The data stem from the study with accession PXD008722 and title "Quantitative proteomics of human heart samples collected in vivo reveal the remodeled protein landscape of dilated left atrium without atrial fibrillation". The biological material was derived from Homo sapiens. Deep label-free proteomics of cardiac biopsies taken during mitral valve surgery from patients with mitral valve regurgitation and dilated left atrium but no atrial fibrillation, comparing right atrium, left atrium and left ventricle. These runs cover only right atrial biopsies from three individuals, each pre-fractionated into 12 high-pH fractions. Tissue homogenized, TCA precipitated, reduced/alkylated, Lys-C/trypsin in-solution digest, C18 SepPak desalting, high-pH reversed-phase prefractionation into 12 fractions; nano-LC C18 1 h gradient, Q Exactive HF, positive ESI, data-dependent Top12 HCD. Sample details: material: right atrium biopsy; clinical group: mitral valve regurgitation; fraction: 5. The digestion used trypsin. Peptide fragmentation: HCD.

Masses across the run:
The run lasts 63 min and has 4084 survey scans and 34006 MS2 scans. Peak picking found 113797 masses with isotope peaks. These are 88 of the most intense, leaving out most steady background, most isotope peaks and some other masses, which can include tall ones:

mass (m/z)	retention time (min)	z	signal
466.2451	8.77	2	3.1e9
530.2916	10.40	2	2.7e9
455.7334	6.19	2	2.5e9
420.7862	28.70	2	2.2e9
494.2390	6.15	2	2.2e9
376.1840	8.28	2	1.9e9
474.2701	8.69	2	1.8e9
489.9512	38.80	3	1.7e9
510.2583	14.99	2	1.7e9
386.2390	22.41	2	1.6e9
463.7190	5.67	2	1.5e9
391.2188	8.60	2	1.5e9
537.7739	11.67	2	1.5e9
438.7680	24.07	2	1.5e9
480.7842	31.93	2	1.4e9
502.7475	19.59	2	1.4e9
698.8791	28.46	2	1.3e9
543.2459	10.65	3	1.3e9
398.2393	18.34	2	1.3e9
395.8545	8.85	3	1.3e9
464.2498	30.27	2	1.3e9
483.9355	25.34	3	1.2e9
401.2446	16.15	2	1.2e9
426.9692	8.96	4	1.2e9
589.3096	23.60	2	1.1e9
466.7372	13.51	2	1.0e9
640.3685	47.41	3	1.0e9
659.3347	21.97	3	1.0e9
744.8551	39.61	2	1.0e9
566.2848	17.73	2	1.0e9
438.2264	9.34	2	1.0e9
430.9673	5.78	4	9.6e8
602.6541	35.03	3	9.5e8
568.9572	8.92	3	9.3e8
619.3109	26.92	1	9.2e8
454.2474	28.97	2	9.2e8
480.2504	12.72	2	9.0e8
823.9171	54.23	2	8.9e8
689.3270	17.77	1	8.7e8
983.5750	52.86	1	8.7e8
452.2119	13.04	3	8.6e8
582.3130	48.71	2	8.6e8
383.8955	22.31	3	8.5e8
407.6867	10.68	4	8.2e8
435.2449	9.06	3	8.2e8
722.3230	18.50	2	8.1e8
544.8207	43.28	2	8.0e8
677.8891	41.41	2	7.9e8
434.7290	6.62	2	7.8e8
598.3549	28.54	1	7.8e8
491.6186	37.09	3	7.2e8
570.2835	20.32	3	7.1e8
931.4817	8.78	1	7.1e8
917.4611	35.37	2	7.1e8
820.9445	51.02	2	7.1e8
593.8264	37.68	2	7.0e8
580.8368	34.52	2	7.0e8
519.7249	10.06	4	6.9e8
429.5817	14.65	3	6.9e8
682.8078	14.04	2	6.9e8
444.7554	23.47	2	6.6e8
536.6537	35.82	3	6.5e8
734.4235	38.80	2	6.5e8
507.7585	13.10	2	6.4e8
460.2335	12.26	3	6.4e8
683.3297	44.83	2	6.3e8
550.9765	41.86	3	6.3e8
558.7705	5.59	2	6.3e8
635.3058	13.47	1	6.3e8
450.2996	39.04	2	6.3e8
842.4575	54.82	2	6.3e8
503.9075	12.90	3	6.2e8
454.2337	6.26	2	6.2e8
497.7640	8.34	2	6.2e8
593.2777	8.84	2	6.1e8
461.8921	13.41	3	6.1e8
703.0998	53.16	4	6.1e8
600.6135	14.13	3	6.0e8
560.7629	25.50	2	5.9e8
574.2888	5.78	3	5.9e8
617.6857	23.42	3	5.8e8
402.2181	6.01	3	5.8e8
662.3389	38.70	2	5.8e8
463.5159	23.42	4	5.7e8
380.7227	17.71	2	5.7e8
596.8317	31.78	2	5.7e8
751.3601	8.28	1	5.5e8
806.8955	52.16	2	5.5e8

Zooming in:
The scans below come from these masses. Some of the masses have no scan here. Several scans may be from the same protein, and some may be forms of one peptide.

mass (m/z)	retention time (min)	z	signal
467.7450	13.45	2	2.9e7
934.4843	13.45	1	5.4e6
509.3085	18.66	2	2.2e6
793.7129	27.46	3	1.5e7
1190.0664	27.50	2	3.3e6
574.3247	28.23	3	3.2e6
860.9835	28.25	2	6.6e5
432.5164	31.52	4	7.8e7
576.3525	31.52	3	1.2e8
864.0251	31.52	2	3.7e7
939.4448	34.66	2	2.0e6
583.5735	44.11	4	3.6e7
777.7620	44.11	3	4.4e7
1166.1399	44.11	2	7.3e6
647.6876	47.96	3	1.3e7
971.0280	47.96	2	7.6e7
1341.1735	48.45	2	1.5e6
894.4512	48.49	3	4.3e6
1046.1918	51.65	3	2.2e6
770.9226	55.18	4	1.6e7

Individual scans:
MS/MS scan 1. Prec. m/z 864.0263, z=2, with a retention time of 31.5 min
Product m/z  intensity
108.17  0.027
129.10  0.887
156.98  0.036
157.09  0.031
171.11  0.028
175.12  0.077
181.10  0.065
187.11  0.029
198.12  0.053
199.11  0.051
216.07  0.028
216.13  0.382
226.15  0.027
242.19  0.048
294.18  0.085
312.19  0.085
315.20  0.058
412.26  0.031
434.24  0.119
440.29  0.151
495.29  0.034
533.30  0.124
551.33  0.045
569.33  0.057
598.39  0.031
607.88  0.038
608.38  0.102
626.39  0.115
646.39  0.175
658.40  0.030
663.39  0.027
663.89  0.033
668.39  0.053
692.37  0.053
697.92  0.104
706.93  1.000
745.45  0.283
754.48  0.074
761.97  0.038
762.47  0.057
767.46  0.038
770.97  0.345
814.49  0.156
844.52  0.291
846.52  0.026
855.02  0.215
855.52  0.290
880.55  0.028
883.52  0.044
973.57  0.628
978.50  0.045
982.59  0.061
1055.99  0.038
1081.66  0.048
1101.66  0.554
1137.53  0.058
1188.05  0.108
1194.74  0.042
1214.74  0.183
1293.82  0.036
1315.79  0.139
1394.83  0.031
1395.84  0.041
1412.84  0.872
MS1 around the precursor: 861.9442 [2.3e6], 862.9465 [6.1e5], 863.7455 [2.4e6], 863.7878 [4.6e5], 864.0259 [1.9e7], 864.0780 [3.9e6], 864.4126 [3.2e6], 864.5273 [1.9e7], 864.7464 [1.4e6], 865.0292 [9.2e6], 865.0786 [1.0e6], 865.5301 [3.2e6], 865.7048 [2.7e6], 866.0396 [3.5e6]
Peak assignments: y1 +R 175.12, y4 +SAT 434.24, y5 +V 533.30, y6 +I 646.39, y7 +V 745.45, y8 +V 844.52, y9 +E 973.57, y10 +K 1101.66, y10^2 551.33, y11 +L 1214.74, y11^2 607.88, y12 +T 1315.79, y12^2 658.40, y13 +P 1412.84, y13^2 706.93, y14^2 +K 770.97, y15^2 +S 814.49, b2 +VS 187.11, b3 +K 315.20, b4 +P 412.26, b6 +TL 626.39, b7 +K 754.48, b8 +E 883.52, b9 +V 982.59, b10 +V 1081.66, b11 +I 1194.74, b12 +V 1293.82, y13-H2O 1394.83, y13-H2O^2 697.92, y14-H2O^2 761.97, y14-NH3^2 762.47, b5-H2O 495.29, b6-H2O 608.38, a6 598.39, p-H2O^2 855.02, p-NH3^2 855.52, internal PT-CO 171.11, internal PT-H2O 181.10, internal SK-H2O 198.12, internal PT 199.11, internal SK 216.13, internal KP 226.15, internal LK 242.19, internal PTL-H2O 294.18, internal PTL 312.19, internal KPTL 440.29, internal PTLKE 569.33, internal PTLKEV 668.39, y13-H2O isotope 1395.84
Putative peptide: VSKPTLKEVVIVSATR, probability 0.99

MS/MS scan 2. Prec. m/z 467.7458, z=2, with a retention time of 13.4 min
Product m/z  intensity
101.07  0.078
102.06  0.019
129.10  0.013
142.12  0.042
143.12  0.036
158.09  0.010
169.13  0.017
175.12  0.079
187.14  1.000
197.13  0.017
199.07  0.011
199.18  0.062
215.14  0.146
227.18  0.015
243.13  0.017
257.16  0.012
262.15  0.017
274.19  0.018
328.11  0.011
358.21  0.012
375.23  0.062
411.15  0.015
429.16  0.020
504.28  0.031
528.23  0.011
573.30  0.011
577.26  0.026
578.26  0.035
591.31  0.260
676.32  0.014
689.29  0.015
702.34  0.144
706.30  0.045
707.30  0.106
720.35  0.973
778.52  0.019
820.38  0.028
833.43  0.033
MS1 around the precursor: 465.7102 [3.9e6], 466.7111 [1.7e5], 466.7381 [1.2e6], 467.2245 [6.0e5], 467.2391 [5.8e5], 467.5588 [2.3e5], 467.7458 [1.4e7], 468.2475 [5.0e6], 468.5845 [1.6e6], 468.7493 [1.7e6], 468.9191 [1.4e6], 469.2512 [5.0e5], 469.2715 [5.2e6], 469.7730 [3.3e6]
Peak assignments: y1 +R 175.12, y2 +V 274.19, y3 +T 375.23, y4 +E 504.28, y5 +S 591.31, y6 +E 720.35, y7 +I 833.43, b2 +TI 215.14, y1-NH3 158.09, y2-NH3 257.16, y3-NH3 358.21, y5-H2O 573.30, y6-H2O 702.34, b2-H2O 197.13, a2 187.14, internal IE 243.13, imm E 102.06
Putative peptide: TIESETVR, probability 0.99

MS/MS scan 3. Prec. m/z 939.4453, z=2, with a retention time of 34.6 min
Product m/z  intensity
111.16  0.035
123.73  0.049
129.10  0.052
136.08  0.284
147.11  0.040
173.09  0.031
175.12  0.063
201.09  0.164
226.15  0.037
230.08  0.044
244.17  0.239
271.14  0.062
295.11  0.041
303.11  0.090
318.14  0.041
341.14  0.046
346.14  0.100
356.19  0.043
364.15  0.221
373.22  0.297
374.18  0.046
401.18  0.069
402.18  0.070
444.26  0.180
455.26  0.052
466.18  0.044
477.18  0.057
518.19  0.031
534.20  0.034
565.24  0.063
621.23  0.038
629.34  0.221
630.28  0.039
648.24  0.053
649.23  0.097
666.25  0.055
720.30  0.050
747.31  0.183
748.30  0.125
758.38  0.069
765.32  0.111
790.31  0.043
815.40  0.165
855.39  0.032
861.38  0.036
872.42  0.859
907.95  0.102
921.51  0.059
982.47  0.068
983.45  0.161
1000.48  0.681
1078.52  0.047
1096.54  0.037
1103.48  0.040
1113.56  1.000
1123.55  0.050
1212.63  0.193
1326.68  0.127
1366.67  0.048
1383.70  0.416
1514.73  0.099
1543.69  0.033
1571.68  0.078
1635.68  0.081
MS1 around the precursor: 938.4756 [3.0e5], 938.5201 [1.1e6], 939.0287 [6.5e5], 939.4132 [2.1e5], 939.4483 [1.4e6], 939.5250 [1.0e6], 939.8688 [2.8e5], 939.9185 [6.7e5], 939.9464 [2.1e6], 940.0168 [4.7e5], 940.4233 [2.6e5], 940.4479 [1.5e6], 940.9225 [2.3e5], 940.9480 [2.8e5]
Peak assignments: y1 +R 175.12, y3 +PT 373.22, y4 +A 444.26, y6 +GQ 629.34, y7 +E 758.38, y8 +G 815.40, y9 +G 872.42, y10 +Q 1000.48, y11 +L 1113.56, y12 +V 1212.63, y13 +N 1326.68, y14 +G 1383.70, y15 +M 1514.73, b2 +EA 201.09, b3 +Y 364.15, b6 +MGN 666.25, b7 +V 765.32, y3-NH3 356.19, y9-NH3 855.39, y10-H2O 982.47, y10-NH3 983.45, y11-NH3 1096.54, y14-NH3 1366.67, b3-H2O 346.14, b4-H2O 477.18, b5-H2O 534.20, b6-H2O 648.24, b6-NH3 649.23, b7-H2O 747.31, b7-NH3 748.30, b8-NH3 861.38, b11-NH3 1103.48, a2 173.09, internal GNV 271.14, internal YM 295.11, internal MGN 303.11, internal MGNV 402.18, internal NVLQ 455.26, internal YMGN 466.18, imm Y 136.08
Putative peptide: EAYMGNVLQGGEGQAPTR, probability 0.99

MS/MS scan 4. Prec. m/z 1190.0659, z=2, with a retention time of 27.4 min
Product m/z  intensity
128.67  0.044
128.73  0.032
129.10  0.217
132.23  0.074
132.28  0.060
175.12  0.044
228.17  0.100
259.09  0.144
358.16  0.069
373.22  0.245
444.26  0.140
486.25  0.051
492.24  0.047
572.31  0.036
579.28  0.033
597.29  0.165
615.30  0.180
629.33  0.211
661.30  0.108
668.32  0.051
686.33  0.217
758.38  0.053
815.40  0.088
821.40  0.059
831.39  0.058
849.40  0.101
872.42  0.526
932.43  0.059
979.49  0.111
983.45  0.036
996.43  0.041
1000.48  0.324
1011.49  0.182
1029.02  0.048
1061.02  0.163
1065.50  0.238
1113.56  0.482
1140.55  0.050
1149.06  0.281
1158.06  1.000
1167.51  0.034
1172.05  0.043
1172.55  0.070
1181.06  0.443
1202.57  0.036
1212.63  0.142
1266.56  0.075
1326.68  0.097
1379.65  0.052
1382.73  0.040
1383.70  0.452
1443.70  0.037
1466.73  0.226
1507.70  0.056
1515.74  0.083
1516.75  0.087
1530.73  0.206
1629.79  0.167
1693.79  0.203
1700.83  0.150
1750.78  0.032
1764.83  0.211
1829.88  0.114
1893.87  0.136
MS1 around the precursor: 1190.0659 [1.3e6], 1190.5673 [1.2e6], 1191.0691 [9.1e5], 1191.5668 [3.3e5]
Relative to scan 3, the neutral mass is about 501.24 Da heavier. The peaks in common include scan 3's y7, y8, y9, y10, y11, y12, y13 and y14. Shifted by that mass: scan 3's b6 to 1167.51 (b10 here), b7 to 1266.56 (b11 here).
Peak assignments: y1 +R 175.12, y3 +PT 373.22, y4 +A 444.26, y5 +Q 572.31, y6 +G 629.33, y7 +E 758.38, y8 +G 815.40, y9 +G 872.42, y10 +Q 1000.48, y11 +L 1113.56, y12 +V 1212.63, y13 +N 1326.68, y14 +G 1383.70, y15 +M[Oxidation] 1530.73, y16 +Y 1693.79, y17 +A 1764.83, y18 +E 1893.87, y19^2 +K 1011.49, y20^2 +V 1061.02, b2 +EE 259.09, b3 +V 358.16, b4 +K 486.25, b5 +E 615.30, b6 +A 686.33, b7 +Y 849.40, b8 +M[Oxidation] 996.43, b10 +GN 1167.51, b11 +V 1266.56, b12 +L 1379.65, b13 +Q 1507.70, b16 +GGE 1750.78, y10-NH3 983.45, y15-CH4SO 1466.73, y16-CH4SO 1629.79, y17-CH4SO 1700.83, y18-CH4SO 1829.88, y19-CH4SO^2 979.49, y20-CH4SO^2 1029.02, b5-H2O 597.29, b6-H2O 668.32, b7-H2O 831.39, b8-CH4SO 932.43, b11-CH4SO 1202.57, a7 821.40, p-CH4SO^2 1158.06, p-H2O^2 1181.06, internal VK 228.17, internal KEAY 492.24
Putative peptide: EEVKEAYM[Oxidation]GNVLQGGEGQAPTR, probability 0.99

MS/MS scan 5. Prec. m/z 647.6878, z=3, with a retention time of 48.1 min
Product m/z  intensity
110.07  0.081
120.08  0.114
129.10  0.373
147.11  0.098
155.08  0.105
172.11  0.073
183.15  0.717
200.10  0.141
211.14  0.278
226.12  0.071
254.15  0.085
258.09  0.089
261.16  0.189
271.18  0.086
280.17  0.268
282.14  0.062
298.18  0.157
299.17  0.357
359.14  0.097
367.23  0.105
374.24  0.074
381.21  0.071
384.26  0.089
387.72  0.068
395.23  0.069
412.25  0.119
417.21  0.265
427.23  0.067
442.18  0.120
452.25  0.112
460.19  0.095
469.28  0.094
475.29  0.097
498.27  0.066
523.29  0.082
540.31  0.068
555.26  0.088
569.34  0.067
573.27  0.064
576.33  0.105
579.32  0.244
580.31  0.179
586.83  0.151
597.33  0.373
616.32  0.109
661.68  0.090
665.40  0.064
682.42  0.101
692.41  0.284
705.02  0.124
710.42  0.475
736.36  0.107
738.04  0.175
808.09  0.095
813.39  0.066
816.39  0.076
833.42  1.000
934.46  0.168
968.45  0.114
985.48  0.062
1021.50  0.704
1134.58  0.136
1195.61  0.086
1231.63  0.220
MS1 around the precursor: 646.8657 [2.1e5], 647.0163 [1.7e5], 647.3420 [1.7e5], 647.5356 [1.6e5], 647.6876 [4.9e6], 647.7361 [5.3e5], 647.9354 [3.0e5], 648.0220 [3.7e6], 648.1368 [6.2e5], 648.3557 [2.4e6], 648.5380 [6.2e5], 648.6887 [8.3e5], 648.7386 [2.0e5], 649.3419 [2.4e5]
Peak assignments: y1 +K 147.11, y2 +N 261.16, y3 +I 374.24, y4 +T 475.29, y5 +T 576.33, y6 +C[Carbamidomethyl] 736.36, y7 +P 833.42, y7^2 417.21, y8 +T 934.46, y9 +S 1021.50, y10 +I 1134.58, y11 +P 1231.63, y11^2 616.32, b2 +QA 200.10, b3 +V 299.17, b4 +L 412.25, b5 +G 469.28, b6 +A 540.31, b7 +G 597.33, b8 +L 710.42, y1-H2O 129.10, y7-NH3 816.39, b3-NH3 282.14, b4-NH3 395.23, b5-NH3 452.25, b6-NH3 523.29, b7-H2O 579.32, b7-NH3 580.31, b8-H2O 692.41, a2 172.11, a3 271.18, a4 384.26, a7 569.34, a8 682.42, internal LP-CO 183.15, internal LP 211.14, internal PC[Carbamidomethyl] 258.09, internal PIS-H2O 280.17, internal PIS 298.18, internal TPC[Carbamidomethyl] 359.14, internal TPC[Carbamidomethyl]T 460.19, internal PC[Carbamidomethyl]TTI 573.27
Putative peptide: QAVLGAGLPISTPC[Carbamidomethyl]TTINK, probability 0.99

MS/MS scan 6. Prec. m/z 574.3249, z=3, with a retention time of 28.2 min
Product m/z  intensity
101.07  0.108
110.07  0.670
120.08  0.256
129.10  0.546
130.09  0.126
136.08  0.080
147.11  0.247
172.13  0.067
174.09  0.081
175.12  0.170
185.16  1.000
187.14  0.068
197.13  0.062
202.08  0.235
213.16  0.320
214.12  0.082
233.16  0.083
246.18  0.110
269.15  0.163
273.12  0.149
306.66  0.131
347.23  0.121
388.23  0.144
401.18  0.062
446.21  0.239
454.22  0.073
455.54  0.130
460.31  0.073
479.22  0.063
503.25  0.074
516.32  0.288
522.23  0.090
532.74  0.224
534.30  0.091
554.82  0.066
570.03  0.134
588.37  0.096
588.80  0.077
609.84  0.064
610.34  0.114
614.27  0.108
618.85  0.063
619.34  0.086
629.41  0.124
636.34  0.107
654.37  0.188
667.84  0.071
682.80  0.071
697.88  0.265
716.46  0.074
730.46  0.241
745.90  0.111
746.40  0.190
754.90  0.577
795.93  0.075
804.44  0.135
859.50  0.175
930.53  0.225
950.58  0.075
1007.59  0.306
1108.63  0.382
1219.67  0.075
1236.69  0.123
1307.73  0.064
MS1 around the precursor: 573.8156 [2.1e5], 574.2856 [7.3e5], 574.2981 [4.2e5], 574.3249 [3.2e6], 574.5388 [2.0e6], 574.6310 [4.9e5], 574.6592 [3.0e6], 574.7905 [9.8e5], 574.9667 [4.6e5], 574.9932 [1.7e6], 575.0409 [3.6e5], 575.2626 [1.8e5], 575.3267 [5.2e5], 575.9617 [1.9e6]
Peak assignments: y1 +K 147.11, y2 +V 246.18, y3 +T 347.23, y4 +L 460.31, y5 +Q 588.37, y6 +K 716.46, y9 +GSF 1007.59, y10 +T 1108.63, y10^2 554.82, y11 +Q 1236.69, y11^2 618.85, y12 +A 1307.73, y12^2 654.37, y13^2 +S 697.88, y14^2 +N 754.90, y15^2 +V 804.44, b2 +IV 213.16, y1-H2O 129.10, y1-NH3 130.09, y11-NH3 1219.67, y11-H2O^2 609.84, y11-NH3^2 610.34, y14-H2O^2 745.90, y14-NH3^2 746.40, y15-NH3^2 795.93, a2 185.16, internal NS-CO 174.09, internal NS 202.08, internal VN 214.12, internal NSA 273.12, internal NSAQ 401.18, imm Q 101.07, imm F 120.08
Putative peptide: IVNSAQTGSFKQLTVK, probability 0.99

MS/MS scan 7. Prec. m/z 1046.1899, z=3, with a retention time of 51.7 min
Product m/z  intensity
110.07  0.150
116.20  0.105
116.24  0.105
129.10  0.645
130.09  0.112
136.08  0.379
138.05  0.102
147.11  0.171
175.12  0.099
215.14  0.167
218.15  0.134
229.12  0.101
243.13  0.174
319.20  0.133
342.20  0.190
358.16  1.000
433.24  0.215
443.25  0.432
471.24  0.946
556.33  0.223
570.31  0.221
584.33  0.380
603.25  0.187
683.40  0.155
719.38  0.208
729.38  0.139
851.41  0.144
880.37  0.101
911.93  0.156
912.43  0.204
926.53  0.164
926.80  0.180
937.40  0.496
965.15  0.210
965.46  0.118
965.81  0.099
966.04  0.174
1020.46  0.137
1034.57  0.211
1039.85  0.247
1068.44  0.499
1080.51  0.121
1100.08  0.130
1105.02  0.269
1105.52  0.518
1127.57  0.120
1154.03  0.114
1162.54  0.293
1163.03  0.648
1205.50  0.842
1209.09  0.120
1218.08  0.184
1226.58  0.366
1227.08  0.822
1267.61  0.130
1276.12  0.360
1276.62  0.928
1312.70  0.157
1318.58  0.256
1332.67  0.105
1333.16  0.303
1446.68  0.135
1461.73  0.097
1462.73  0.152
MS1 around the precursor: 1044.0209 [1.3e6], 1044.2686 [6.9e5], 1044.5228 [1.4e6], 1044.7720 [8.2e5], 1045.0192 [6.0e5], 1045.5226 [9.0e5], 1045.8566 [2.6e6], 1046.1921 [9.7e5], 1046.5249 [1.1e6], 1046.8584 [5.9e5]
Peak assignments: y1 +K 147.11, y2 +A 218.15, y3 +T 319.20, y4 +N 433.24, y8 880.37, y9 +G 937.40, y10 +M 1068.44, y11 +H 1205.50, y11^2 603.25, y12 +I 1318.58, y13 +K 1446.68, y16^2 +VYN 911.93, y20^2 1105.02, y21^2 +D 1162.54, y22^2 +K 1226.58, y23^2 +V 1276.12, y24^2 +I 1332.67, b2 +LE 243.13, b3 +D 358.16, b4 +L 471.24, b5 +I 584.33, b6 +V 683.40, b12 1312.70, y1-H2O 129.10, y1-NH3 130.09, y21-NH3^2 1154.03, y22-NH3^2 1218.08, y23-NH3^2 1267.61, a2 215.14, a4 443.25, a5 556.33, p-NH3^3 1039.85, internal DL 229.12, internal DLI 342.20, imm H 110.07, imm Y 136.08, y16^2 isotope 912.43, y20^2 isotope 1105.52, y21^2 isotope 1163.03, y22^2 isotope 1227.08, y23^2 isotope 1276.62, y24^2 isotope 1333.16
Putative peptide: LEDLIVKDGLTDVYNKIHMGSC[Carbamidomethyl]AENTAK via the M+2 peak, probability 0.95; else LEDLIVKDGLTDVYN[Deamidated]KIHMGSC[Carbamidomethyl]AENTAK via the M+1 peak, probability 0.05
The 1 Da shift has two readings: isotope or deamidation.

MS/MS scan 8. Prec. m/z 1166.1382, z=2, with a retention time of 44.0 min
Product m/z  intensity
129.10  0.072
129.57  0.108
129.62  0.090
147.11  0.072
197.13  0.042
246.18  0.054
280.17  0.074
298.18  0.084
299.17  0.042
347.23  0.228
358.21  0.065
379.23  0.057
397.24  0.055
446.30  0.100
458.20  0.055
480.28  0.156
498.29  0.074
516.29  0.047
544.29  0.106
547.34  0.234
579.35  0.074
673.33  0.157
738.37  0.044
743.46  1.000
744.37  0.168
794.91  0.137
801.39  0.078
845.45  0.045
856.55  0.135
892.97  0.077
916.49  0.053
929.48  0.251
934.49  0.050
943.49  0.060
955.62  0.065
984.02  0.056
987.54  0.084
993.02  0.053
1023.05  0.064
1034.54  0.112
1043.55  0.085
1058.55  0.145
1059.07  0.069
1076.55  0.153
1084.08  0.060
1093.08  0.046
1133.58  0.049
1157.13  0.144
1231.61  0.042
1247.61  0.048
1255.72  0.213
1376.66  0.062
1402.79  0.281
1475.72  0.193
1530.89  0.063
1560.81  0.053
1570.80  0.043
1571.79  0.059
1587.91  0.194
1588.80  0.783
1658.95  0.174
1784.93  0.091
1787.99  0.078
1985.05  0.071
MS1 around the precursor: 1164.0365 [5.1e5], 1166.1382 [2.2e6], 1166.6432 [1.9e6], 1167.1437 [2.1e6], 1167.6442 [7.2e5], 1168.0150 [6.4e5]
Peak assignments: y1 +K 147.11, y2 +V 246.18, y3 +T 347.23, y4 +V 446.30, y5 +T 547.34, y7 +PV 743.46, y8 +I 856.55, y9 +V 955.62, y12 +GNE 1255.72, y13 +F 1402.79, y14 +K 1530.89, y15 +G 1587.91, y16 +A 1658.95, y17 +E 1787.99, y18^2 +W 987.54, y19^2 +A 1023.05, b4 358.21, b5 +W 544.29, b6 +E 673.33, b7 +A 744.37, b8 +G 801.39, b9 +K 929.48, b10 +F 1076.55, b11 +G 1133.58, b12 +N 1247.61, b13 +E 1376.66, b14 +V 1475.72, b14^2 738.37, b15 +I 1588.80, b15^2 794.91, b17 +PV 1784.93, b17^2 892.97, b18^2 +T 943.49, b19 +V 1985.05, b19^2 993.02, b20^2 +T 1043.55, b21^2 +V 1093.08, y1-H2O 129.10, b15-H2O 1570.80, b15-NH3 1571.79, b18-H2O^2 934.49, b19-H2O^2 984.02, b20-H2O^2 1034.54, b21-H2O^2 1084.08, a5 516.29, a15 1560.81, p-H2O^2 1157.13, internal PV 197.13, internal PVT-H2O 280.17, internal PVT 298.18, internal PVTV 397.24, internal AAWE 458.20, internal PVTVT 498.29
Putative peptide: SKAAWEAGKFGNEVIPVTVTVK, probability 0.99

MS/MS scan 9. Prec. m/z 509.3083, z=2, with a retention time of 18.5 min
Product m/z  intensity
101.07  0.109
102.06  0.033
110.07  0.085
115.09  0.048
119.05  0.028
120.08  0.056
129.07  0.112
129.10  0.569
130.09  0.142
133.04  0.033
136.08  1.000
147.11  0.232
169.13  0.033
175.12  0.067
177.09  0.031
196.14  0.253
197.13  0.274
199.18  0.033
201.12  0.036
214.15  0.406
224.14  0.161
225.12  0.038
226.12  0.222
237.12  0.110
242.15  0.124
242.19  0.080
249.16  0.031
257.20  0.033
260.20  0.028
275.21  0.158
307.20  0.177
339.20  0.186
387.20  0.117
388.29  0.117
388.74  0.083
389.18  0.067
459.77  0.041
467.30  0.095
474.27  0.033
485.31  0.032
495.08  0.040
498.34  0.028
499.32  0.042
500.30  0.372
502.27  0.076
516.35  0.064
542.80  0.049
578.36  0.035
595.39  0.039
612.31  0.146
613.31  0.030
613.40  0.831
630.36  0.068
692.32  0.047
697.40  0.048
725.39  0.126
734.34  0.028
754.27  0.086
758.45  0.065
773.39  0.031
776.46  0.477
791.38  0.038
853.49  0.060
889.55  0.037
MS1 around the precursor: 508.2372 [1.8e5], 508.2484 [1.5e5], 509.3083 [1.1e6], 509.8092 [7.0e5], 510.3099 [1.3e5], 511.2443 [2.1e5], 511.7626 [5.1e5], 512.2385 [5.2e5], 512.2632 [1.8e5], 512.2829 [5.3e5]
Peak assignments: y1 +K 147.11, y2 +K 275.21, y3 +L 388.29, y4 +Q 516.35, y5 +P 613.40, y5^2 307.20, y6 +Y 776.46, y6^2 388.74, y7 +I 889.55, b2 +QI 242.15, b4 +YP 502.27, y1-H2O 129.10, y1-NH3 130.09, y2-H2O 257.20, y4-H2O 498.34, y4-NH3 499.32, b2-H2O 224.14, b2-NH3 225.12, b3-H2O 387.20, b5-H2O 612.31, b6-H2O 725.39, b7-H2O 853.49, a1 101.07, a2 214.15, a4 474.27, p-H2O^2 500.30, internal PQ 226.12, internal LK 242.19, internal PQL 339.20, internal YPQ 389.18, internal PQLK 467.30, imm Y 136.08
Putative peptide: QIYPQLKK, probability 0.99

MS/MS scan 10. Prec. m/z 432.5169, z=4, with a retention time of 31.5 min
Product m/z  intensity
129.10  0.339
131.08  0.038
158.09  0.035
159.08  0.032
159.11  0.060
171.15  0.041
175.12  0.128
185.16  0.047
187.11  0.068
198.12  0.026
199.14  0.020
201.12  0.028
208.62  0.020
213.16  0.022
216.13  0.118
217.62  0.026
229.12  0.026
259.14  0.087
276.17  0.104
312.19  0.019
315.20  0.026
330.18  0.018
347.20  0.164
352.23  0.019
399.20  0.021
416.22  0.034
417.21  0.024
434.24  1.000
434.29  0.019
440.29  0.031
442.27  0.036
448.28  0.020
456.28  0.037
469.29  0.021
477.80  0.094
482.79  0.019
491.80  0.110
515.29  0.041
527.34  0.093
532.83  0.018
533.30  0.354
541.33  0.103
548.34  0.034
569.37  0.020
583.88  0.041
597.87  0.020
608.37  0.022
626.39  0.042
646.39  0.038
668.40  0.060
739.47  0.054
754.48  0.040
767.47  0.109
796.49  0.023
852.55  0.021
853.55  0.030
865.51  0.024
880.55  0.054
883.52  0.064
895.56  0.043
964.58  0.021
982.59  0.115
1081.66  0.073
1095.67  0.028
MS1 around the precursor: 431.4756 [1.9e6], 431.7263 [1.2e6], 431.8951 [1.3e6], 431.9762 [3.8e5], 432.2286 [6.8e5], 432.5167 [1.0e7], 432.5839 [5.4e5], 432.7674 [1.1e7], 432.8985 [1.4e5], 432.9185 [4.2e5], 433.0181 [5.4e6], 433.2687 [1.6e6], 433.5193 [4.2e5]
The same neutral mass as scan 1, in a different charge state and at about the same time. Recurring here: that scan's b7, b8, b9, b10, y1, y4, y5 and y6.
Peak assignments: y1 +R 175.12, y2 +T 276.17, y3 +A 347.20, y4 +S 434.24, y4^2 217.62, y5 +V 533.30, y6 +I 646.39, b2 +VS 187.11, b3 +K 315.20, b6 +PTL 626.39, b7 +K 754.48, b8 +E 883.52, b8^2 442.27, b9 +V 982.59, b9^2 491.80, b10 +V 1081.66, b10^2 541.33, b11^2 +I 597.87, y1-NH3 158.09, y2-NH3 259.14, y3-NH3 330.18, y4-H2O 416.22, y4-NH3 417.21, y4-H2O^2 208.62, y5-H2O 515.29, b6-H2O 608.37, b8-H2O 865.51, b9-H2O 964.58, b9-H2O^2 482.79, a2 159.11, internal SA-CO 131.08, internal SA 159.08, internal VV-CO 171.15, internal VI-CO 185.16, internal SK-H2O 198.12, internal VV 199.14, internal EV-CO 201.12, internal VI 213.16, internal SK 216.13, internal EV 229.12, internal PTL 312.19, internal KPTL 440.29, internal KEVV 456.28, internal PTLKEV 668.40
Putative peptide: VSKPTLKEVVIVSATR, probability 0.99

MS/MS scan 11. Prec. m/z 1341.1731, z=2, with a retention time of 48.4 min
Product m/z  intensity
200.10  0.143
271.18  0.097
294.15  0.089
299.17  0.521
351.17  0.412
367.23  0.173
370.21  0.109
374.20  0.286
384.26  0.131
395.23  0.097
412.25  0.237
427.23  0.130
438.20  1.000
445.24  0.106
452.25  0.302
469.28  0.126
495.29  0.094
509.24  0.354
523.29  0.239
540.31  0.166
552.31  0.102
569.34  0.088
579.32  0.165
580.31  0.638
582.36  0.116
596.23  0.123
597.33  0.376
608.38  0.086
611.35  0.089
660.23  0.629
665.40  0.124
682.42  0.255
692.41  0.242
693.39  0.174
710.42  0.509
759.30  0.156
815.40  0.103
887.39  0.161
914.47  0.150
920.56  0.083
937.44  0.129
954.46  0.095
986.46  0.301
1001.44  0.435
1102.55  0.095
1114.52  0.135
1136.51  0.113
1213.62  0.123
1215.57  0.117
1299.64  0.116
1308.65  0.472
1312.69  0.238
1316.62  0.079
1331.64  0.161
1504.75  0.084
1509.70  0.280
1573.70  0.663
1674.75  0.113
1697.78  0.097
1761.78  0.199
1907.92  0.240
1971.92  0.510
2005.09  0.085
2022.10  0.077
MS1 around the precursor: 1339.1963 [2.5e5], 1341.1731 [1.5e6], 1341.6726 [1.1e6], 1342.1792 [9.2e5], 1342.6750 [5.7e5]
Against scan 5, this peptide measures about 740.29 Da heavier. Recurring here: scan 5's b2, b3, b4, b5, b6, b7 and b8. Shifted by that mass: that scan's y1 to 887.39 (y8 here), y2 to 1001.44 (y9 here), y3 to 1114.52 (y10 here), y4 to 1215.57 (y11 here), y5 to 1316.62 (y12 here).
Peak assignments: y2 +M[Oxidation]K 294.15, y3 +G 351.17, y4 +S 438.20, y5 +A 509.24, y6 +C[Trioxidation] 660.23, y7 +V 759.30, y8 +K 887.39, y9 +N 1001.44, y10 +I 1114.52, y11 +T 1215.57, y12 +T 1316.62, y14 +PC[Carbamidomethyl] 1573.70, y15 +T 1674.75, y16 +S 1761.78, y18 +PI 1971.92, y18^2 986.46, b2 +QA 200.10, b3 +V 299.17, b4 +L 412.25, b5 +G 469.28, b6 +A 540.31, b7 +G 597.33, b8 +L 710.42, b10 +PI 920.56, b20 2022.10, y4-CH4SO 374.20, y5-CH4SO 445.24, y6-CH4SO 596.23, y9-CH4SO 937.44, y14-CH4SO 1509.70, y16-CH4SO 1697.78, y18-CH4SO 1907.92, y18-CH4SO^2 954.46, b4-NH3 395.23, b5-NH3 452.25, b6-NH3 523.29, b7-H2O 579.32, b7-NH3 580.31, b8-H2O 692.41, b8-NH3 693.39, b20-NH3 2005.09, a3 271.18, a4 384.26, a7 569.34, a8 682.42
Putative peptide: QAVLGAGLPISTPC[Carbamidomethyl]TTINKVC[Trioxidation]ASGM[Oxidation]K, probability 0.90

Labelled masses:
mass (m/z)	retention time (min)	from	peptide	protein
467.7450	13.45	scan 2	TIESETVR	TIMM44
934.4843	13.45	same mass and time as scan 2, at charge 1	TIESETVR	TIMM44
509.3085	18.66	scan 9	QIYPQLKK	HIBCH
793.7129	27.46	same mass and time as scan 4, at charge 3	EEVKEAYM[Oxidation]GNVLQGGEGQAPTR	ACAT1
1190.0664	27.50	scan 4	EEVKEAYM[Oxidation]GNVLQGGEGQAPTR	ACAT1
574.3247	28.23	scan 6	IVNSAQTGSFKQLTVK	ATP5MG
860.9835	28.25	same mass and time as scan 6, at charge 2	IVNSAQTGSFKQLTVK	ATP5MG
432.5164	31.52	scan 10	VSKPTLKEVVIVSATR	ACAT1
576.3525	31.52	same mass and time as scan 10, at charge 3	VSKPTLKEVVIVSATR	ACAT1
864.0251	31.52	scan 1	VSKPTLKEVVIVSATR	ACAT1
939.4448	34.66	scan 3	EAYMGNVLQGGEGQAPTR	ACAT1
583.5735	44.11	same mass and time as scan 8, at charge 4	SKAAWEAGKFGNEVIPVTVTVK	ACAT1
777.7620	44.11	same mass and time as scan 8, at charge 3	SKAAWEAGKFGNEVIPVTVTVK	ACAT1
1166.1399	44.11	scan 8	SKAAWEAGKFGNEVIPVTVTVK	ACAT1
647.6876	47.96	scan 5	QAVLGAGLPISTPC[Carbamidomethyl]TTINK	ACAT1
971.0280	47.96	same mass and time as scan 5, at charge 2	QAVLGAGLPISTPC[Carbamidomethyl]TTINK	ACAT1
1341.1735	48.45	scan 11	QAVLGAGLPISTPC[Carbamidomethyl]TTINKVC[Trioxidation]ASGM[Oxidation]K	ACAT1
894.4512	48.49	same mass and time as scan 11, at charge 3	QAVLGAGLPISTPC[Carbamidomethyl]TTINKVC[Trioxidation]ASGM[Oxidation]K	ACAT1
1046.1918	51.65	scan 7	LEDLIVKDGLTDVYNKIHMGSC[Carbamidomethyl]AENTAK via the M+2 peak	ACAT1
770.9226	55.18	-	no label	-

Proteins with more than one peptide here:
- Scans 1, 3, 4, 5, 7, 8, 10 and 11: 7 peptides of Acetyl-CoA acetyltransferase, mitochondrial (ACAT1, P24752). These scans cover residues 34-49, 84-131, 175-202 and 222-243 of its 427 residues.